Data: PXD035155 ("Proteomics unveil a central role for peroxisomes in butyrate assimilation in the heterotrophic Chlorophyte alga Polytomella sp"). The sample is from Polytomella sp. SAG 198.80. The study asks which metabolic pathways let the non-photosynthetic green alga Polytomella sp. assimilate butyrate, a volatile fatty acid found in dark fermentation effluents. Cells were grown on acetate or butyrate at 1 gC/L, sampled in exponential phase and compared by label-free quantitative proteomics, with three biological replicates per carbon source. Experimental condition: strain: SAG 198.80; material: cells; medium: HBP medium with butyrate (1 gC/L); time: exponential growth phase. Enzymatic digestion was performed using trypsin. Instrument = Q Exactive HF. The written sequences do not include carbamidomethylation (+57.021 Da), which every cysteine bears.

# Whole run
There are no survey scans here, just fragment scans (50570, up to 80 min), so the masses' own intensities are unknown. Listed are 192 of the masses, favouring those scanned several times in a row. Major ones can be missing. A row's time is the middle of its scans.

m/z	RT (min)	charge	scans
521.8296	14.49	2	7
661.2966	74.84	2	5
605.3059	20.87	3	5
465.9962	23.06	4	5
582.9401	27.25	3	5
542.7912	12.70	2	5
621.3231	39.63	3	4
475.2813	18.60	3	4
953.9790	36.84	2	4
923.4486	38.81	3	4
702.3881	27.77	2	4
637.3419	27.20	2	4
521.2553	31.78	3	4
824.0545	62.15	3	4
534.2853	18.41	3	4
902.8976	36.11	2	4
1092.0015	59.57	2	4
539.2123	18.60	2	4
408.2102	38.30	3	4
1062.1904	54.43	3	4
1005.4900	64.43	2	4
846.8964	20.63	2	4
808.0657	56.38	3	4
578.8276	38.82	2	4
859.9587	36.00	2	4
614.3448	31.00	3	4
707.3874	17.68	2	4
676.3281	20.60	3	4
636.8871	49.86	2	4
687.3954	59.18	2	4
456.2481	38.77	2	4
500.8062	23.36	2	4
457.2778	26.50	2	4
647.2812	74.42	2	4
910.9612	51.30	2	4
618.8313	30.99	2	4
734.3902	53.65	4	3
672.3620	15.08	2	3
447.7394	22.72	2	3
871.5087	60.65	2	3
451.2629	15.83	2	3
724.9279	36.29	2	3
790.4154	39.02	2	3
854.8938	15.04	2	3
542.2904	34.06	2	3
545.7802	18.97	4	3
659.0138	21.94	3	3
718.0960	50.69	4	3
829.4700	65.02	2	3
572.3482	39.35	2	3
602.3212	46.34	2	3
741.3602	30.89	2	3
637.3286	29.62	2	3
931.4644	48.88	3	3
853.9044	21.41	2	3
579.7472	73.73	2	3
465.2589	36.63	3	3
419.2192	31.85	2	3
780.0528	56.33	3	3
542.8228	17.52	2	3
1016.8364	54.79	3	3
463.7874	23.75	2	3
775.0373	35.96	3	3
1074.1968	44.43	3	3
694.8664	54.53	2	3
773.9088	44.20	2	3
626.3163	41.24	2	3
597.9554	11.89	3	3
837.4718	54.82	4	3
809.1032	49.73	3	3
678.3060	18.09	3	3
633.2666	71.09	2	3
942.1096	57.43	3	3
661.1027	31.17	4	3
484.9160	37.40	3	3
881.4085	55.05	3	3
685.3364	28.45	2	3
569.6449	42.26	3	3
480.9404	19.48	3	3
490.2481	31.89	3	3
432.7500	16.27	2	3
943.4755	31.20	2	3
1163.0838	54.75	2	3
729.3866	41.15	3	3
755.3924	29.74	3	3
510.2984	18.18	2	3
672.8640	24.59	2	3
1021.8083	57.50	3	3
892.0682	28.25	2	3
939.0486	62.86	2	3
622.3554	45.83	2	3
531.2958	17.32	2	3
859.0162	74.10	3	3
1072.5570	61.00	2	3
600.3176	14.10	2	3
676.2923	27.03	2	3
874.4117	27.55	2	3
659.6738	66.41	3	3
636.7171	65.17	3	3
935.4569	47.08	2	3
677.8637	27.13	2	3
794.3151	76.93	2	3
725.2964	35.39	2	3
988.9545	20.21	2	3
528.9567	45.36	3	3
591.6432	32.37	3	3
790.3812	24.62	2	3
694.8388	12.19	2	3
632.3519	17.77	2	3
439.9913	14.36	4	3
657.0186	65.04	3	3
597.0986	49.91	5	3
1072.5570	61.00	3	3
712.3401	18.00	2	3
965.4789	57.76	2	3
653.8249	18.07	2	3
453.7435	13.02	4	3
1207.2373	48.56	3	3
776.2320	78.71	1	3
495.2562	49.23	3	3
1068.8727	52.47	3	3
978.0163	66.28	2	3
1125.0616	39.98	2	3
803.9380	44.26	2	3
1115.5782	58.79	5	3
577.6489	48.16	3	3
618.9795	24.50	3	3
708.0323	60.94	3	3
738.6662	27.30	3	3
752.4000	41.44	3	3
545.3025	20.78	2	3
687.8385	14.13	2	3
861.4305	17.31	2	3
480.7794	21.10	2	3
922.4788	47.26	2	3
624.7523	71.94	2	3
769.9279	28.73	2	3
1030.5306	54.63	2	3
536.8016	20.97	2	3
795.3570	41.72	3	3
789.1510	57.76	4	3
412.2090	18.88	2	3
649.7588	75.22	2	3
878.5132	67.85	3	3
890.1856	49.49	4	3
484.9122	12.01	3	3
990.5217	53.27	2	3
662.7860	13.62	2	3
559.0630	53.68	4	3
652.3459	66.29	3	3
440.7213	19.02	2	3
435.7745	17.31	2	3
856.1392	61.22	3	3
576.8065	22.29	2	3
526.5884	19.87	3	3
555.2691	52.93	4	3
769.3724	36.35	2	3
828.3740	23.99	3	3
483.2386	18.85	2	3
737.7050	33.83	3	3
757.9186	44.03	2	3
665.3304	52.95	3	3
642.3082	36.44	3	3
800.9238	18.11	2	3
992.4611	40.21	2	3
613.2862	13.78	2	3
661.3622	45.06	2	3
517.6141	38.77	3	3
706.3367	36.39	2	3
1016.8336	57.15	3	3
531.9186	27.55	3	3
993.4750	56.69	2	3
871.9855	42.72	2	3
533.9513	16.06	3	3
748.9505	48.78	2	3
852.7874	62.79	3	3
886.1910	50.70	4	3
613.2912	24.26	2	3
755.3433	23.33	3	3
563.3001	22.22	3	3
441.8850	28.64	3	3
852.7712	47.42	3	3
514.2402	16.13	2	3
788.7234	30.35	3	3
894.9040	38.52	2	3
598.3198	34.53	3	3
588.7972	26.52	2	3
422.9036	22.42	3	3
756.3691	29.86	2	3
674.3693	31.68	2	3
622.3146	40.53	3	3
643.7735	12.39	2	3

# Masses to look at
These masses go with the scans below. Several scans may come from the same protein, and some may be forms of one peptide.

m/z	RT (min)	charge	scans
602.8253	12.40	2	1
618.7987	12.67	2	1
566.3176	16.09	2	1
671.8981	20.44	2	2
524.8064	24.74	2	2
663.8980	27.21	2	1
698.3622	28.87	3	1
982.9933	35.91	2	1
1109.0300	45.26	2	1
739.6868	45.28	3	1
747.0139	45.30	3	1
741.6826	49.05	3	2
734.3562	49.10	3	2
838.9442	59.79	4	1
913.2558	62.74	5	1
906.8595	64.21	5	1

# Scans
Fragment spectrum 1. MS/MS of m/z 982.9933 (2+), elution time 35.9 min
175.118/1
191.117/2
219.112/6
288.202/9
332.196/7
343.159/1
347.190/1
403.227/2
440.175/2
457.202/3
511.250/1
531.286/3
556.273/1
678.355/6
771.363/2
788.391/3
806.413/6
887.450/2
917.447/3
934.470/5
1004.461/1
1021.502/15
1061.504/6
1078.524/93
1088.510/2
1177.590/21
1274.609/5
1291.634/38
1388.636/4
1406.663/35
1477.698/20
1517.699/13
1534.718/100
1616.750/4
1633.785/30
Likeliest peptide: AFIVGADNVGSQQFQDIR - 0.99
From: 60S acidic ribosomal protein P0 (PPAR00522_LOCUS22097, A0A7S0YXH1, Polytomella parva)
Annotated peaks: 1534.718 is y14 | 1078.524 is y9 | 1291.634 is y11 | 1406.663 is y12 | 1633.785 is y15 | 1177.590 is y10 | 1477.698 is y13 | 1021.502 is y8 | 1517.699 is y14-NH3 | 288.202 is y2 | 332.196 is b3 | 1061.504 is y9-NH3 | 219.112 is b2 | 806.413 is y6 | 678.355 is y5 | 934.470 is y7 | 1274.609 is y11-NH3 | 1616.750 is y15-NH3 | 917.447 is y7-NH3 | 788.391 is b8 | 531.286 is y4 | 403.227 is y3 | 191.117 is a2 | 771.363 is b8-NH3 | 175.118 is y1 | 343.159 is internal VGAD

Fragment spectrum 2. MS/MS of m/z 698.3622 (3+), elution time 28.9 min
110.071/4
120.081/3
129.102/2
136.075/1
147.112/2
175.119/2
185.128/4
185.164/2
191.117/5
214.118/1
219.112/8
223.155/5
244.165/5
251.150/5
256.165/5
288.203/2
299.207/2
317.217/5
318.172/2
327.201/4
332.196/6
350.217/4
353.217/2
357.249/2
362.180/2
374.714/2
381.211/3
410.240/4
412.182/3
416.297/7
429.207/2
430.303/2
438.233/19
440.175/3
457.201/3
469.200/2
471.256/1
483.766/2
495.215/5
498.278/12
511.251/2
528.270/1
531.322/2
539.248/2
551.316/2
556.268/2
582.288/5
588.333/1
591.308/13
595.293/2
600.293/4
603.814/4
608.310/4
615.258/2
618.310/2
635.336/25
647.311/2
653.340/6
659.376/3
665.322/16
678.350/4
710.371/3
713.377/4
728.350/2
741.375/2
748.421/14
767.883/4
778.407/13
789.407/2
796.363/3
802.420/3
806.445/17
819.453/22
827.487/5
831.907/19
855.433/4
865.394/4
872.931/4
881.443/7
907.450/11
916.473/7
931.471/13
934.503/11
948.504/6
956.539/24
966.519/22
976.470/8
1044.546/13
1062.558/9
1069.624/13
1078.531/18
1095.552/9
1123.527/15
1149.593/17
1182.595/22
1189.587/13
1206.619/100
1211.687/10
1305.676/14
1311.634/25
Relative to scan 1, this peptide measures about 128.09 Da heavier. The peaks in common include scan 1's b2 and b3. Moved by the same mass: that scan's y2 to 416.297 (y3 here), y3 to 531.322 (y4 here), y4 to 659.376 (y5 here), y5 to 806.445 (y6 here), y6 to 934.503 (y7 here).
Likeliest peptide: AFIVGADNVGSQQFQDIRK - 0.99
From: 60S acidic ribosomal protein P0 (PPAR00522_LOCUS22097, A0A7S0YXH1, Polytomella parva)
Annotated peaks: 1206.619 is y10 | 831.907 is y15^2 | 1149.593 is y9 | 806.445 is y6 | 1305.676 is y11 | 1044.546 is y8-H2O | 1189.587 is y10-NH3 | 934.503 is y7 | 1062.558 is y8 | 219.112 is b2 | 881.443 is y16^2 | 416.297 is y3 | 653.340 is y11^2 | 332.196 is b3 | 191.117 is a2 | 767.883 is y13^2 | 872.931 is y16-NH3^2 | 603.814 is y10^2 | 120.081 is F immonium | 659.376 is y5 | 710.371 is y12^2 | 595.293 is y10-NH3^2 | 531.322 is y4 | 129.102 is y1-H2O | 789.407 is y6-NH3 | 147.112 is y1
Probable second peptide in the scan: LAAAIEQQTLLPK (2+), giving 185.128 is b2 | 244.165 is y2 | 256.165 is b3 | 327.201 is b4 | 357.249 is y3 | 956.539 is y8 | 1069.624 is y9 | 1211.687 is y11

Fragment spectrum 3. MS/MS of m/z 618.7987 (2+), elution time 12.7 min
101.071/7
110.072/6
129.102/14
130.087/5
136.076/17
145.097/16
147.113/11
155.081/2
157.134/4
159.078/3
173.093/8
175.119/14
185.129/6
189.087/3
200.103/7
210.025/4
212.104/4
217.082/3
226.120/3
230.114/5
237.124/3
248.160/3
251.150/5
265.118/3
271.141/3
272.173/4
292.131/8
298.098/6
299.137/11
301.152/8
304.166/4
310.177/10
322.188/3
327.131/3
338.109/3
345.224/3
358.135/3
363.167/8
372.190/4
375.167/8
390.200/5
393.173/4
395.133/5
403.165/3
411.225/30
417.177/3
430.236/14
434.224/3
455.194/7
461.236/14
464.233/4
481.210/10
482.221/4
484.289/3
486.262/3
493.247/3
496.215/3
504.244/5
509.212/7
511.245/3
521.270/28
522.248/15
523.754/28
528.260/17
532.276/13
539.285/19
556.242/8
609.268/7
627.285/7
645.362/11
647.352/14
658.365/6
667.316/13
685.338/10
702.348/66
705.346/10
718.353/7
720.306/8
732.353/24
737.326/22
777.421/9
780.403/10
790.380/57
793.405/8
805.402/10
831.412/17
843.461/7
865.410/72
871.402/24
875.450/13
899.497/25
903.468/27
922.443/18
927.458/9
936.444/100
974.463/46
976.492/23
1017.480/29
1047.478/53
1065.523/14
Likeliest peptide: TAQAYYQTYK - 0.99
From: Proteasome subunit alpha type (PPAR00522_LOCUS8797, A0A7S0UYQ3, Polytomella parva)
Annotated peaks: 936.444 is y7 | 865.410 is y6 | 702.348 is y5 | 1047.478 is y8-NH3 | 411.225 is y3 | 523.754 is y8-H2O^2 | 521.270 is y4-H2O | 539.285 is y4 | 136.076 is Y immonium | 145.097 is a2 | 129.102 is y1-H2O | 147.113 is y1 | 310.177 is y2 | 556.242 is internal YYQT | 363.167 is internal QAY | 301.152 is b3 | 173.093 is b2 | 101.071 is Q immonium | 455.194 is internal YYQ | 130.087 is y1-NH3 | 372.190 is b4 | 271.141 is internal AQA | 155.081 is b2-H2O

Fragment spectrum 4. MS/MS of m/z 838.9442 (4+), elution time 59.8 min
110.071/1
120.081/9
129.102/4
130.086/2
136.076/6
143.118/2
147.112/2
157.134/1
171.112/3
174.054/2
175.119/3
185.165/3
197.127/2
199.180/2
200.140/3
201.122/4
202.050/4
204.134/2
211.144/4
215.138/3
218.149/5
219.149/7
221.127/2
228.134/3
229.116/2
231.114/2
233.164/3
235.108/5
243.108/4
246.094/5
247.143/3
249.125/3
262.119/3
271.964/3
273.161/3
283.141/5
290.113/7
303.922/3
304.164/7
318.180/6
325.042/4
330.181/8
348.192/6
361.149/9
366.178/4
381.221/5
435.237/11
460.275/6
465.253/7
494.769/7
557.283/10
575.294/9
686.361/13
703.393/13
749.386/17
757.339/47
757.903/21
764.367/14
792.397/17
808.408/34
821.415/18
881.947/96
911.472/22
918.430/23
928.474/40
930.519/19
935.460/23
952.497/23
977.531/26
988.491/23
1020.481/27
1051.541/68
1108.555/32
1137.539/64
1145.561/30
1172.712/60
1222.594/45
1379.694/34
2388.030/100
Likeliest peptide: W[Dioxidation]AALLDHLVGNVGIVFTNQDLNQVKDEIAK - 0.40
From: 60S acidic ribosomal protein P0 (PPAR00522_LOCUS22097, A0A7S0YXH1, Polytomella parva), if the peptide is right
Annotated peaks: 881.947 is y15^2 | 1051.541 is b9 | 808.408 is y14^2 | 952.497 is b8 | 911.472 is b17-NH3^2 | 757.903 is y13^2 | 930.519 is y8 | 749.386 is y13-NH3^2 | 703.393 is y6 | 686.361 is y6-NH3 | 557.283 is y5-H2O | 575.294 is y5 | 120.081 is F immonium | 361.149 is b3 | 330.181 is internal VFT-H2O | 290.113 is b2 | 460.275 is y4 | 348.192 is internal VFT | 218.149 is y2 | 129.102 is y1-H2O | 366.178 is internal LDH | 201.122 is y2-NH3 | 262.119 is a2 | 200.140 is y2-H2O | 147.112 is y1 | 130.086 is y1-NH3 | 110.071 is H immonium

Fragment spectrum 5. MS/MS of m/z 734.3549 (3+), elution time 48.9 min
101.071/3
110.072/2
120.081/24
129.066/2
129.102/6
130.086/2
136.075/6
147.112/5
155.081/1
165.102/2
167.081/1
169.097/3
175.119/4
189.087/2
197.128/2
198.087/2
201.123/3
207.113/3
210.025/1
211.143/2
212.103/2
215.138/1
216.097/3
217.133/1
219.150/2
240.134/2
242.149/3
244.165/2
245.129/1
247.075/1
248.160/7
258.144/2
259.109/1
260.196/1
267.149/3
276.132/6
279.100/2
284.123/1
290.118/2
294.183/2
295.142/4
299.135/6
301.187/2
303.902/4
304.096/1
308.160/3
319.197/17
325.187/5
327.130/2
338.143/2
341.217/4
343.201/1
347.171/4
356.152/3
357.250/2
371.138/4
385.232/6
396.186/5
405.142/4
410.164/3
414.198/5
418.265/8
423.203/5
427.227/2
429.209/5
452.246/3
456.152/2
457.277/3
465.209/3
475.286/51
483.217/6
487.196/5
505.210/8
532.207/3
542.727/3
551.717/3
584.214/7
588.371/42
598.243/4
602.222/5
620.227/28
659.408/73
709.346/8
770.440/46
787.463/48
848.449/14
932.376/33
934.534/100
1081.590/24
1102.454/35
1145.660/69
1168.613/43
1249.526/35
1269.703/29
Likeliest peptide: AGSTGMDPSQTSFFQALGVATK - 0.99
From: 60S acidic ribosomal protein P0 (PPAR00522_LOCUS22097, A0A7S0YXH1, Polytomella parva)
Annotated peaks: 934.534 is y9 | 659.408 is y7 | 475.286 is y5 | 787.463 is y8 | 770.440 is y8-NH3 | 588.371 is y6 | 1102.454 is b12-H2O | 932.376 is b10 | 620.227 is b7 | 120.081 is F immonium | 319.197 is y3 | 418.265 is y4 | 505.210 is b6 | 248.160 is y2 | 299.135 is b4-H2O | 129.102 is y1-H2O | 385.232 is y8-H2O^2 | 276.132 is internal FQ | 414.198 is internal PSQT | 423.203 is internal FFQ | 487.196 is b6-H2O | 602.222 is b7-H2O | 147.112 is y1 | 405.142 is internal TGMD | 295.142 is internal FF | 347.171 is internal FQA | 341.217 is internal ALGV | 216.097 is b3 | 267.149 is internal FF-CO | 201.123 is y4-NH3^2 | 356.152 is b5-H2O | 457.277 is y5-H2O | 101.071 is a2 | 242.149 is internal ALG | 130.086 is y1-NH3 | 301.187 is y3-H2O | 198.087 is b3-H2O | 129.066 is b2 | 290.118 is internal TGM | 189.087 is internal ST | 304.096 is internal GMD | 247.075 is internal MD

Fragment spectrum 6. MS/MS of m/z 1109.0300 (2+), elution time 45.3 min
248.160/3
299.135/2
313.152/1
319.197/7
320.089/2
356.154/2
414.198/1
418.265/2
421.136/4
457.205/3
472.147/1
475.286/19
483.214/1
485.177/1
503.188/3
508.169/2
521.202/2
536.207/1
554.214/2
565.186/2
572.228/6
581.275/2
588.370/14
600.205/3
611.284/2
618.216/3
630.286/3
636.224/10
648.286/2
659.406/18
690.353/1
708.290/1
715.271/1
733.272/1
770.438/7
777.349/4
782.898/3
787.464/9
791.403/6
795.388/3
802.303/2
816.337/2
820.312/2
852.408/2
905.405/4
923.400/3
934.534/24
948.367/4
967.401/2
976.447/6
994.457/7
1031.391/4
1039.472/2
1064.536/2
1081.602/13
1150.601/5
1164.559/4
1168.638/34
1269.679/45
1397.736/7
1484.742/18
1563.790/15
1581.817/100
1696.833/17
Compared with scan 5, the neutral mass is about 16.00 Da heavier. Shared peaks include that scan's y2, y3, y4, y5, y6, y7, y8 and y9. Shifted by that mass: scan 5's b6 to 521.202, b7 to 636.224, b10 to 948.367.
Likeliest peptide: AGSTGM[Oxidation]DPSQTSFFQALGVATK - 0.99
From: 60S acidic ribosomal protein P0 (PPAR00522_LOCUS22097, A0A7S0YXH1, Polytomella parva)
Annotated peaks: 1581.817 is y15 | 1269.679 is y12 | 1168.638 is y11 | 934.534 is y9 | 475.286 is y5 | 659.406 is y7 | 588.370 is y6 | 1081.602 is y10 | 636.224 is b7 | 787.464 is y8 | 319.197 is y3 | 1397.736 is y13 | 770.438 is y8-NH3 | 572.228 is b7-CH4SO | 421.136 is internal TGM[Oxidation]D | 948.367 is b10 | 782.898 is y15-NH3^2 | 618.216 is b7-H2O | 248.160 is y2 | 457.205 is b6-CH4SO | 503.188 is b6-H2O | 320.089 is internal GM[Oxidation]D | 820.312 is b9 | 418.265 is y4 | 802.303 is b9-H2O | 521.202 is b6 | 299.135 is b4-H2O | 356.154 is b5-H2O | 313.152 is internal PSQ | 414.198 is internal PSQT | 715.271 is b8-H2O

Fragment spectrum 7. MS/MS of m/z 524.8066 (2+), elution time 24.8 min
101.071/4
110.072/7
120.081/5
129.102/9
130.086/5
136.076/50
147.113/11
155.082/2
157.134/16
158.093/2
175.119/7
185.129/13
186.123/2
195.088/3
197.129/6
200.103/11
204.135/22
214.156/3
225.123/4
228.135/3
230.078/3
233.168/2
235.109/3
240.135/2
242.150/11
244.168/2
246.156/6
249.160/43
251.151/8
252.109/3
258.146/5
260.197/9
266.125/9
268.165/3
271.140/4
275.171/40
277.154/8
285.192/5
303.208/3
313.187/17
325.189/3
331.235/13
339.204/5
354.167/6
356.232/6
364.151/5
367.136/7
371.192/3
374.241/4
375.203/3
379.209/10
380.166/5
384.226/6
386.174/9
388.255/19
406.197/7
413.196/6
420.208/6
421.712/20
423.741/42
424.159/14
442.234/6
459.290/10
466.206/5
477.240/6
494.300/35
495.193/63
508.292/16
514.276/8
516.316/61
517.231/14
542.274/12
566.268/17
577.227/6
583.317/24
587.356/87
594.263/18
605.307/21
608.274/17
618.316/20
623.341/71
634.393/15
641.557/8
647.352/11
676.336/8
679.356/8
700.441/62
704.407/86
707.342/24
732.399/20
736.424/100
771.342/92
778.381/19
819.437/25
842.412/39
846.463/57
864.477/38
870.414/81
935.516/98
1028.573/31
Likeliest peptide: LAQIEYALK - 0.99
From: Proteasome subunit alpha type (PPAR00522_LOCUS8797, A0A7S0UYQ3, Polytomella parva)
Annotated peaks: 736.424 is y6 | 935.516 is y8 | 623.341 is y5 | 136.076 is Y immonium | 423.741 is y7-H2O^2 | 864.477 is y7 | 494.300 is y4 | 313.187 is b3 | 157.134 is a2 | 185.129 is b2 | 331.235 is y3 | 147.113 is y1 | 260.197 is y2 | 129.102 is y1-H2O | 406.197 is internal IEY | 285.192 is a3 | 364.151 is internal EYA | 130.086 is y1-NH3 | 101.071 is Q immonium | 371.192 is internal QIE

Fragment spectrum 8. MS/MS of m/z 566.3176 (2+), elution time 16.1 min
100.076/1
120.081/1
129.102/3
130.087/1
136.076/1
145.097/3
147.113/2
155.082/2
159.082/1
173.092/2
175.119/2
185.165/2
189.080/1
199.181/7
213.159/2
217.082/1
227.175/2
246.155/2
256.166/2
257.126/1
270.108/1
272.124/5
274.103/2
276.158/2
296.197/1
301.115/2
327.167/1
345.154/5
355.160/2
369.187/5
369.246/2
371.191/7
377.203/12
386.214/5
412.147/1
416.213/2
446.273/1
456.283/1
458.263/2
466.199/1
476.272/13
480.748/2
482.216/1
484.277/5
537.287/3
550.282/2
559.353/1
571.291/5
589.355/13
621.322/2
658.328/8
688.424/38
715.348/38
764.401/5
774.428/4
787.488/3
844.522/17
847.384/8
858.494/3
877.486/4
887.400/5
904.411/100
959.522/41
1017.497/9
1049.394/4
Likeliest peptide: ATDGVVIVTEK - 0.99
From: Proteasome subunit alpha type (PPAR00522_LOCUS8797, A0A7S0UYQ3, Polytomella parva)
Annotated peaks: 688.424 is y6 | 844.522 is y8 | 589.355 is y5 | 476.272 is y4 | 377.203 is y3 | 371.191 is internal DGVV | 272.124 is internal DGV | 787.488 is y7 | 129.102 is y1-H2O | 145.097 is a2 | 173.092 is b2 | 458.263 is y4-H2O | 274.103 is internal TDG | 147.113 is y1 | 276.158 is y2 | 256.166 is internal GVV | 155.082 is b2-H2O | 270.108 is b3-H2O | 130.087 is y1-NH3

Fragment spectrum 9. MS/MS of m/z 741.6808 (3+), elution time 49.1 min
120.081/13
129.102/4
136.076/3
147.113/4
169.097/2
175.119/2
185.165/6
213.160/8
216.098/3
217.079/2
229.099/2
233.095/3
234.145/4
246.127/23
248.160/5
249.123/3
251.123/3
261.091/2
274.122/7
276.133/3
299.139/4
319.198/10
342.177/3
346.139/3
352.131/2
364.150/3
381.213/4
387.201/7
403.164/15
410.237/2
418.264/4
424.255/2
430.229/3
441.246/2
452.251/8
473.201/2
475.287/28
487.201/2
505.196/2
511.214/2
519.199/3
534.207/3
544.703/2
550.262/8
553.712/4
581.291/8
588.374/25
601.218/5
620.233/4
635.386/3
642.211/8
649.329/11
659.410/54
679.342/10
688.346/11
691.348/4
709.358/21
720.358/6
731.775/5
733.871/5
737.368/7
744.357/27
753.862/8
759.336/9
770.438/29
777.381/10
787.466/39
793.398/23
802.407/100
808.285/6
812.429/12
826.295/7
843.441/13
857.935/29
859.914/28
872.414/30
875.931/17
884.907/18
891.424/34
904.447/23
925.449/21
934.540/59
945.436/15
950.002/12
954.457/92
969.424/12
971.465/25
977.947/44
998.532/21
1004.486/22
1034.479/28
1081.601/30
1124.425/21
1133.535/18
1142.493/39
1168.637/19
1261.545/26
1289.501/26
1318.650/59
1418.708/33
Compared with scan 5, this peptide measures about 21.98 Da heavier. The peaks in common include scan 5's y2, y3, y4, y5, y6, y7, y8 and y9. Moved by the same mass: scan 5's b7 to 642.211.
Likeliest peptide: AGSTGMDPSQTSFFQALGVATK with a sodium ion in place of a proton (+21.982 Da) (unlocalised) - 0.90
From: 60S acidic ribosomal protein P0 (PPAR00522_LOCUS22097, A0A7S0YXH1, Polytomella parva)
Annotated peaks: 934.540 is y9 | 659.410 is y7 | 787.466 is y8 | 1081.601 is y10 | 770.438 is y8-NH3 | 475.287 is y5 | 859.914 is y16^2 | 1289.501 is b13 | 588.374 is y6 | 1004.486 is y19^2 | 1124.425 is b12-H2O | 925.449 is y17^2 | 1168.637 is y11 | 945.436 is y18-NH3^2 | 120.081 is F immonium | 319.198 is y3 | 642.211 is b7 | 826.295 is b9 | 808.285 is b9-H2O | 248.160 is y2 | 418.264 is y4 | 129.102 is y1-H2O | 147.113 is y1 | 299.139 is b4-H2O | 216.098 is b3 | 487.201 is b6-H2O

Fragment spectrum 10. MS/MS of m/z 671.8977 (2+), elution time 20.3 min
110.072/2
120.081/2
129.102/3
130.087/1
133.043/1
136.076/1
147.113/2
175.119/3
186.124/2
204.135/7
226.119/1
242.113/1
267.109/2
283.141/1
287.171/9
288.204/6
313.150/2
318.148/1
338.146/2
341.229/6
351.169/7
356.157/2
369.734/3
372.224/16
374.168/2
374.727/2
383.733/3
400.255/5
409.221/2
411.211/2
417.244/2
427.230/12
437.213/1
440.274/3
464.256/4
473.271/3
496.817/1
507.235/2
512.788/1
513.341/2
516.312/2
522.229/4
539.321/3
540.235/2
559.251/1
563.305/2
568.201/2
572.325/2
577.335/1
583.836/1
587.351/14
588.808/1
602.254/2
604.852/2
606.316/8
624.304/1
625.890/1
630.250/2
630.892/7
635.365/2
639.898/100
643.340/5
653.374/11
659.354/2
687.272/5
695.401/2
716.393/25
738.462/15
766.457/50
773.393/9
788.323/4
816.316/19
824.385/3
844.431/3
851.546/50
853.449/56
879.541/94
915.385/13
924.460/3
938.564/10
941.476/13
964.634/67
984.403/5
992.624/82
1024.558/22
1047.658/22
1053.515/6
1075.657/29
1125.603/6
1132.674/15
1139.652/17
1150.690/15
Likeliest peptide: ALRPQSIILM[Oxidation]GK - 0.99
From: 60S acidic ribosomal protein P0 (PPAR00522_LOCUS22097, A0A7S0YXH1, Polytomella parva)
Annotated peaks: 639.898 is precursor-CH4SO^2 | 879.541 is b8 | 992.624 is b9 | 964.634 is a9 | 851.546 is a8 | 766.457 is b7 | 1075.657 is b10-CH4SO | 1139.652 is b10 | 738.462 is a7 | 653.374 is b6 | 938.564 is y9-CH4SO | 287.171 is y3-CH4SO | 351.169 is y3 | 204.135 is y2 | 341.229 is b3 | 400.255 is y4-CH4SO | 464.256 is y4 | 440.274 is b8^2 | 383.733 is b7^2 | 129.102 is y1-H2O | 539.321 is internal PQSII | 147.113 is y1 | 635.365 is b6-H2O | 313.150 is internal PQS | 374.727 is b7-H2O^2 | 513.341 is y5-CH4SO | 186.124 is y2-H2O | 130.087 is y1-NH3 | 496.817 is b9^2 | 577.335 is y5 | 318.148 is internal LM[Oxidation]G
Probable second peptide in the scan: FTDEHGEVCPANWTPGAK (3+), giving 372.224 is y4 | 473.271 is y5 | 630.250 is b5 | 659.354 is y6 | 687.272 is b6 | 773.393 is y7 | 816.316 is b7 | 844.431 is y8 | 915.385 is b8

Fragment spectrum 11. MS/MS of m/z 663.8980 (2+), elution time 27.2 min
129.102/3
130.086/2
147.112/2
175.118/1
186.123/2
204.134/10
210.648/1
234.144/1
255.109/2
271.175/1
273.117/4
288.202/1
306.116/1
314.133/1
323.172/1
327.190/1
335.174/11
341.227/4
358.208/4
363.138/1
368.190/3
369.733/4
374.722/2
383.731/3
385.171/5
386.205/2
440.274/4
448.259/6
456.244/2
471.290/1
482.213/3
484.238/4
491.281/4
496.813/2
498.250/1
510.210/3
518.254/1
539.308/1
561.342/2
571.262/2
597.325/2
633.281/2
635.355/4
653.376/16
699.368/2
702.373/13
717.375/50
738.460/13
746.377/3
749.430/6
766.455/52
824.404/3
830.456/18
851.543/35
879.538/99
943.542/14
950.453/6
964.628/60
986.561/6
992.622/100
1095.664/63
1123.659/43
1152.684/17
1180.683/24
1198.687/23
Against scan 10, the neutral mass is about 16.00 Da lighter. Shared peaks include scan 10's b7, b7^2, b8, b8^2, b9, b9^2, y1 and y2. Moved by the same mass: scan 10's b10 to 1123.659, y3 to 335.174, y4 to 448.259, y5 to 561.342.
Likeliest peptide: ALRPQSIILMGK - 0.99
From: 60S acidic ribosomal protein P0 (PPAR00522_LOCUS22097, A0A7S0YXH1, Polytomella parva)
Annotated peaks: 992.622 is b9 | 879.538 is b8 | 1095.664 is a10 | 964.628 is a9 | 766.455 is b7 | 1123.659 is b10 | 851.543 is a8 | 1180.683 is b11 | 1152.684 is a11 | 653.376 is b6 | 738.460 is a7 | 335.174 is y3 | 204.134 is y2 | 448.259 is y4 | 986.561 is y9 | 749.430 is b7-NH3 | 635.355 is b6-H2O | 341.227 is b3 | 440.274 is b8^2 | 129.102 is y1-H2O | 383.731 is b7^2 | 561.342 is y5 | 147.112 is y1 | 186.123 is y2-H2O | 496.813 is b9^2 | 374.722 is b7-H2O^2 | 130.086 is y1-NH3 | 327.190 is b6^2

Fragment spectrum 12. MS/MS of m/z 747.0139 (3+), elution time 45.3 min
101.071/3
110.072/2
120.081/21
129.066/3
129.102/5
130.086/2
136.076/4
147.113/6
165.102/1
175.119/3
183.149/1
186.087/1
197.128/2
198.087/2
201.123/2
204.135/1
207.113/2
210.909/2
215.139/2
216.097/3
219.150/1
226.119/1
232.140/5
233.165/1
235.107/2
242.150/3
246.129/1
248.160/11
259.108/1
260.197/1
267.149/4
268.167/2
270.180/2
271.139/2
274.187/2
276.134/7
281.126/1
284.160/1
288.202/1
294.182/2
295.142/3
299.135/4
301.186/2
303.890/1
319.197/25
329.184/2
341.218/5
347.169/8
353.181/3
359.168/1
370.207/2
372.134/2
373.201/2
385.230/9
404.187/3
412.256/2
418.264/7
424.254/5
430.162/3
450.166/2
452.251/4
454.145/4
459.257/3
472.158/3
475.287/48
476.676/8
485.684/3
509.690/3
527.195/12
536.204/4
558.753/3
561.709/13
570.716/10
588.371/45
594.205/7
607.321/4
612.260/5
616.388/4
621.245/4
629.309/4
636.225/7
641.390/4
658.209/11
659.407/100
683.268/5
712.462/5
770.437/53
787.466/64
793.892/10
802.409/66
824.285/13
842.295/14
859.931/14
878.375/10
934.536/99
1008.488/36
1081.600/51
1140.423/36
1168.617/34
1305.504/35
Against scan 9, this peptide measures about 16.00 Da heavier. Recurring here: that scan's y3, y4, y5, y6, y7, y8, y9 and y10. Moved by the same mass: that scan's b7 to 658.209, b9 to 842.295, b13 to 1305.504.
Likeliest peptide: AGSTGM[Oxidation]DPSQTSFFQALGVATK with a sodium ion in place of a proton (+21.982 Da) (unlocalised) - 0.90
From: 60S acidic ribosomal protein P0 (PPAR00522_LOCUS22097, A0A7S0YXH1, Polytomella parva)
Annotated peaks: 659.407 is y7 | 934.536 is y9 | 787.466 is y8 | 770.437 is y8-NH3 | 1081.600 is y10 | 475.287 is y5 | 588.371 is y6 | 1140.423 is b12-H2O | 1305.504 is b13 | 319.197 is y3 | 120.081 is F immonium | 842.295 is b9 | 824.285 is b9-H2O | 658.209 is b7 | 248.160 is y2 | 385.230 is y8-H2O^2 | 347.169 is internal FQA | 418.264 is y4 | 276.134 is internal FQ | 147.113 is y1 | 129.102 is y1-H2O | 341.218 is internal ALGV | 641.390 is y7-H2O | 267.149 is internal FF-CO | 299.135 is b4-H2O | 295.142 is internal FF | 216.097 is b3 | 459.257 is y9-NH3^2 | 129.066 is b2 | 242.150 is internal ALG | 101.071 is a2 | 329.184 is internal GVAT | 198.087 is b3-H2O | 270.180 is internal LGV | 301.186 is y3-H2O | 235.107 is internal SF | 207.113 is internal SF-CO | 370.207 is internal QALG | 201.123 is y4-NH3^2 | 130.086 is y1-NH3

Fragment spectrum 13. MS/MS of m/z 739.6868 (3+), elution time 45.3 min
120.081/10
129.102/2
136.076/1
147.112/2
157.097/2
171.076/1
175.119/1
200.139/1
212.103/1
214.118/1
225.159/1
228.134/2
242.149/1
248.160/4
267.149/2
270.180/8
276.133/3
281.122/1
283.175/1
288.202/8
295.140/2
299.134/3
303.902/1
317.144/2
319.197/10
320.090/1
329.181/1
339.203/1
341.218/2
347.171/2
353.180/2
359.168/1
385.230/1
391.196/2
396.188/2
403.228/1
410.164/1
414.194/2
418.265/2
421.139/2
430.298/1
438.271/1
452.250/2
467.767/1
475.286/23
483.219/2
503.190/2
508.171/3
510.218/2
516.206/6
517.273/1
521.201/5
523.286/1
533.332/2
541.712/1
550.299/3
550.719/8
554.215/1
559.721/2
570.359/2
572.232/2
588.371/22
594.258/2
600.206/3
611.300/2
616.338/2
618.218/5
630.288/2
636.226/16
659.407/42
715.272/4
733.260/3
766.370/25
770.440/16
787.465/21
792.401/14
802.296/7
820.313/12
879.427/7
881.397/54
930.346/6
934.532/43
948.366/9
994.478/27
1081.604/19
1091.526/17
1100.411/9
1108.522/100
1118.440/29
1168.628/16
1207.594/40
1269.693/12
The same neutral mass as scan 6, at another charge and at about the same time. The peaks in common include scan 6's y4, y5, y6, y7, y8, y9, y10 and y11.
Likeliest peptide: AGSTGM[Oxidation]DPSQTSFFQALGVATK - 0.99
From: 60S acidic ribosomal protein P0 (PPAR00522_LOCUS22097, A0A7S0YXH1, Polytomella parva)
Annotated peaks: 934.532 is y9 | 659.407 is y7 | 1118.440 is b12-H2O | 475.286 is y5 | 588.371 is y6 | 787.465 is y8 | 1081.604 is y10 | 1168.628 is y11 | 636.226 is b7 | 770.440 is y8-NH3 | 820.313 is b9 | 120.081 is F immonium | 319.197 is y3 | 948.366 is b10 | 270.180 is internal LGV | 802.296 is b9-H2O | 521.201 is b6 | 618.218 is b7-H2O | 248.160 is y2 | 715.272 is b8-H2O | 299.134 is b4-H2O | 276.133 is internal FQ | 418.265 is y4 | 572.232 is b7-CH4SO | 228.134 is internal GVA | 347.171 is internal FQA | 129.102 is y1-H2O | 503.190 is b6-H2O | 421.139 is internal TGM[Oxidation]D | 483.219 is internal TSFF | 147.112 is y1 | 317.144 is b4 | 157.097 is internal GV | 341.218 is internal ALGV | 570.359 is y6-H2O | 414.194 is internal PSQT | 385.230 is y8-H2O^2 | 467.767 is y9^2 | 242.149 is internal ALG | 329.181 is internal GVAT | 320.090 is internal GM[Oxidation]D

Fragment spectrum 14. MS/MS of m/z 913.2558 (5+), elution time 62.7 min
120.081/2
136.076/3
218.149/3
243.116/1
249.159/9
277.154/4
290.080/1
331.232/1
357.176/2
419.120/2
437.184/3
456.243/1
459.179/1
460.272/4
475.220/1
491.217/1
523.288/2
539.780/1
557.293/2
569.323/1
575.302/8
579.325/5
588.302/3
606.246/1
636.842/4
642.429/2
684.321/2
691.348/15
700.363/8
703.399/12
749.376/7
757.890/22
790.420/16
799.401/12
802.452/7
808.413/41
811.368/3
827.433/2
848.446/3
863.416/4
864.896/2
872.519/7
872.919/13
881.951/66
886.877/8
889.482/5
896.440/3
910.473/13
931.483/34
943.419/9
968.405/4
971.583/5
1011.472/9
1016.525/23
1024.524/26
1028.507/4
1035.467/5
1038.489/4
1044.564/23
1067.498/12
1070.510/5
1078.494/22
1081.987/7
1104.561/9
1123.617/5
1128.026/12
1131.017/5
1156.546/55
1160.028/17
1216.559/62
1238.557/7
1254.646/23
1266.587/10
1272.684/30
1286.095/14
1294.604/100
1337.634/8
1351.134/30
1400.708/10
Likeliest peptide: IYCEETGDNKW[Dioxidation]AALLDHLVGNVGIVFTNQDLNQVKDEIAK - 0.30
From: 60S acidic ribosomal protein P0 (PPAR00522_LOCUS22097, A0A7S0YXH1, Polytomella parva), if the peptide is right
Annotated peaks: 1294.604 is b23^2 | 881.951 is y15^2 | 1216.559 is b21^2 | 808.413 is y14^2 | 931.483 is y16^2 | 1272.684 is y11 | 1351.134 is b24^2 | 1016.525 is y18^2 | 1044.564 is y9 | 757.890 is y13^2 | 1286.095 is b23-NH3^2 | 703.399 is y6 | 799.401 is y14-H2O^2 | 249.159 is a2 | 575.302 is y5 | 749.376 is y13-NH3^2 | 1131.017 is b19^2 | 579.325 is y10^2 | 460.272 is y4 | 636.842 is y11^2 | 277.154 is b2 | 863.416 is b23^3 | 136.076 is Y immonium | 218.149 is y2 | 437.184 is b3 | 588.302 is y15^3 | 811.368 is b21^3 | 557.293 is y5-H2O | 419.120 is internal CEE | 357.176 is internal QDL | 120.081 is F immonium | 331.232 is y3 | 290.080 is internal CE | 459.179 is internal TNQD

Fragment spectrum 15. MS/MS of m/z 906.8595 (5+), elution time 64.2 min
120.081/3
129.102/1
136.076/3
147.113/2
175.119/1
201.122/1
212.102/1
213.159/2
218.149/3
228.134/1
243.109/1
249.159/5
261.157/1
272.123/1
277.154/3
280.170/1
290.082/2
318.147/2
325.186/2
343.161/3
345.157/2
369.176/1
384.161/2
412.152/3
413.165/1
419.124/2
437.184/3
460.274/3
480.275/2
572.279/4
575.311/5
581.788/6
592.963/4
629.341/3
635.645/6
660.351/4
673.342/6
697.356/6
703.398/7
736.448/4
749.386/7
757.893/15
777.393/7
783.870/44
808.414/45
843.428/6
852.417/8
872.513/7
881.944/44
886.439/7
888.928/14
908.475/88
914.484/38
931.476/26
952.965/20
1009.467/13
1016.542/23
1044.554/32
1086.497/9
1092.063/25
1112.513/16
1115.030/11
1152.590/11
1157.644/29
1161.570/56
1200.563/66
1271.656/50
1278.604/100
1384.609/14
Likeliest peptide: IYCEETGDNKWAALLDHLVGNVGIVFTNQDLNQVKDEIAK - 0.90
From: 60S acidic ribosomal protein P0 (PPAR00522_LOCUS22097, A0A7S0YXH1, Polytomella parva)
Annotated peaks: 1278.604 is b23^2 | 1200.563 is b21^2 | 808.414 is y14^2 | 881.944 is y15^2 | 1044.554 is y9 | 1157.644 is y10 | 931.476 is y16^2 | 1016.542 is y18^2 | 757.893 is y13^2 | 1115.030 is b19^2 | 703.398 is y6 | 749.386 is y13-NH3^2 | 249.159 is a2 | 575.311 is y5 | 437.184 is b3 | 460.274 is y4 | 277.154 is b2 | 343.161 is internal DLN | 136.076 is Y immonium | 218.149 is y2 | 120.081 is F immonium | 213.159 is internal LV | 419.124 is internal CEE | 147.113 is y1 | 129.102 is y1-H2O | 228.134 is internal LN | 201.122 is y2-NH3 | 243.109 is internal NQ

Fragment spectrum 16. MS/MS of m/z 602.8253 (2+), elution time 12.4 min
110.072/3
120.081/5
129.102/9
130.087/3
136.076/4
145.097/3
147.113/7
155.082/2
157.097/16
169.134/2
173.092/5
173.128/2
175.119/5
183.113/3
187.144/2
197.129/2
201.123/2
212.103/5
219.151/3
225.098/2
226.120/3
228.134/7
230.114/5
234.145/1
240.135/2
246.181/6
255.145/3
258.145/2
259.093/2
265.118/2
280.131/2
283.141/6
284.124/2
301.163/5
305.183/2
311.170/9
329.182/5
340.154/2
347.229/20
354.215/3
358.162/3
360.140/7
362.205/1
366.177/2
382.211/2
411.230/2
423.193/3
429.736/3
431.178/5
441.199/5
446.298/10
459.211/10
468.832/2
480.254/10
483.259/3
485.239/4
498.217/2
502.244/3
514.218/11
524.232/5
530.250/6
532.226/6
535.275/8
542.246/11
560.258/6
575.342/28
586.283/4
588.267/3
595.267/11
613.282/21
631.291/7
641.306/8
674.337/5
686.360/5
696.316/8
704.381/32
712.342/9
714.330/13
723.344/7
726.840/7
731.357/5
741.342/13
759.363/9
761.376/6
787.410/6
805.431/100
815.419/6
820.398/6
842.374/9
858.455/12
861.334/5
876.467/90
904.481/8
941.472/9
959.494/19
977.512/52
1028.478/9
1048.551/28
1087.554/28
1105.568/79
Likeliest peptide: VGATATEEVTVK - 0.99
From: 60S acidic ribosomal protein P0 (PPAR00522_LOCUS22097, A0A7S0YXH1, Polytomella parva)
Annotated peaks: 805.431 is y7 | 876.467 is y8 | 1105.568 is y11 | 977.512 is y9 | 704.381 is y6 | 1087.554 is y11-H2O | 1048.551 is y10 | 575.342 is y5 | 347.229 is y3 | 157.097 is b2 | 741.342 is b8-H2O | 858.455 is y8-H2O | 446.298 is y4 | 459.211 is internal TEEV | 480.254 is y9-H2O^2 | 129.102 is a2 | 311.170 is b4-H2O | 147.113 is y1 | 228.134 is b3 | 360.140 is internal TEE | 246.181 is y2 | 212.103 is internal GAT-H2O | 230.114 is internal GAT | 173.092 is internal AT | 431.178 is internal ATEE | 329.182 is b4 | 358.162 is internal EEV | 183.113 is internal VT-H2O | 130.087 is y1-NH3 | 483.259 is b6-H2O | 429.736 is y8-H2O^2 | 145.097 is internal AT-CO | 259.093 is internal EE | 155.082 is internal AT-H2O | 173.128 is internal VT-CO | 201.123 is internal VT | 382.211 is b5-H2O

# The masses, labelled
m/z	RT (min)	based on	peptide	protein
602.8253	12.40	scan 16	VGATATEEVTVK	60S acidic ribosomal protein P0 (A0A7S0YXH1)
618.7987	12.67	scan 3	TAQAYYQTYK	Proteasome subunit alpha type (A0A7S0UYQ3)
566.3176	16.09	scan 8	ATDGVVIVTEK	Proteasome subunit alpha type (A0A7S0UYQ3)
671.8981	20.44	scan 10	ALRPQSIILM[Oxidation]GK	60S acidic ribosomal protein P0 (A0A7S0YXH1)
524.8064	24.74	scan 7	LAQIEYALK	Proteasome subunit alpha type (A0A7S0UYQ3)
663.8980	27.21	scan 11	ALRPQSIILMGK	60S acidic ribosomal protein P0 (A0A7S0YXH1)
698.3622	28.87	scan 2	AFIVGADNVGSQQFQDIRK	60S acidic ribosomal protein P0 (A0A7S0YXH1)
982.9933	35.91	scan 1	AFIVGADNVGSQQFQDIR	60S acidic ribosomal protein P0 (A0A7S0YXH1)
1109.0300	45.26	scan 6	AGSTGM[Oxidation]DPSQTSFFQALGVATK	60S acidic ribosomal protein P0 (A0A7S0YXH1)
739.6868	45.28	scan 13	AGSTGM[Oxidation]DPSQTSFFQALGVATK	60S acidic ribosomal protein P0 (A0A7S0YXH1)
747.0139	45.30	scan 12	AGSTGM[Oxidation]DPSQTSFFQALGVATK and a sodium ion in place of a proton (+21.982 Da), position not fixed by the fragments	60S acidic ribosomal protein P0 (A0A7S0YXH1)
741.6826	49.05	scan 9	AGSTGMDPSQTSFFQALGVATK with a sodium ion in place of a proton (+21.982 Da) (unlocalised)	60S acidic ribosomal protein P0 (A0A7S0YXH1)
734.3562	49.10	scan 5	AGSTGMDPSQTSFFQALGVATK	60S acidic ribosomal protein P0 (A0A7S0YXH1)
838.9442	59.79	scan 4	W[Dioxidation]AALLDHLVGNVGIVFTNQDLNQVKDEIAK (only a guess)	60S acidic ribosomal protein P0 (A0A7S0YXH1), if the peptide is right
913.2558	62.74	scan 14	IYCEETGDNKW[Dioxidation]AALLDHLVGNVGIVFTNQDLNQVKDEIAK (only a guess)	60S acidic ribosomal protein P0 (A0A7S0YXH1), if the peptide is right
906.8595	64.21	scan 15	IYCEETGDNKWAALLDHLVGNVGIVFTNQDLNQVKDEIAK	60S acidic ribosomal protein P0 (A0A7S0YXH1)

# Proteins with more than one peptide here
- Scans 1, 2, 5, 6, 9, 10, 11, 12, 13, 15 and 16: 6 peptides of 60S acidic ribosomal protein P0 (PPAR00522_LOCUS22097, A0A7S0YXH1, Polytomella parva). These scans cover residues 27-57, 67-106 and 115-148 of its 314 residues. Scans 4 and 14 may belong here too.
- Scans 3, 7 and 8: 3 peptides of Proteasome subunit alpha type (PPAR00522_LOCUS8797, A0A7S0UYQ3, Polytomella parva). These scans cover residues 19-27, 40-50 and 93-102 of its 235 residues.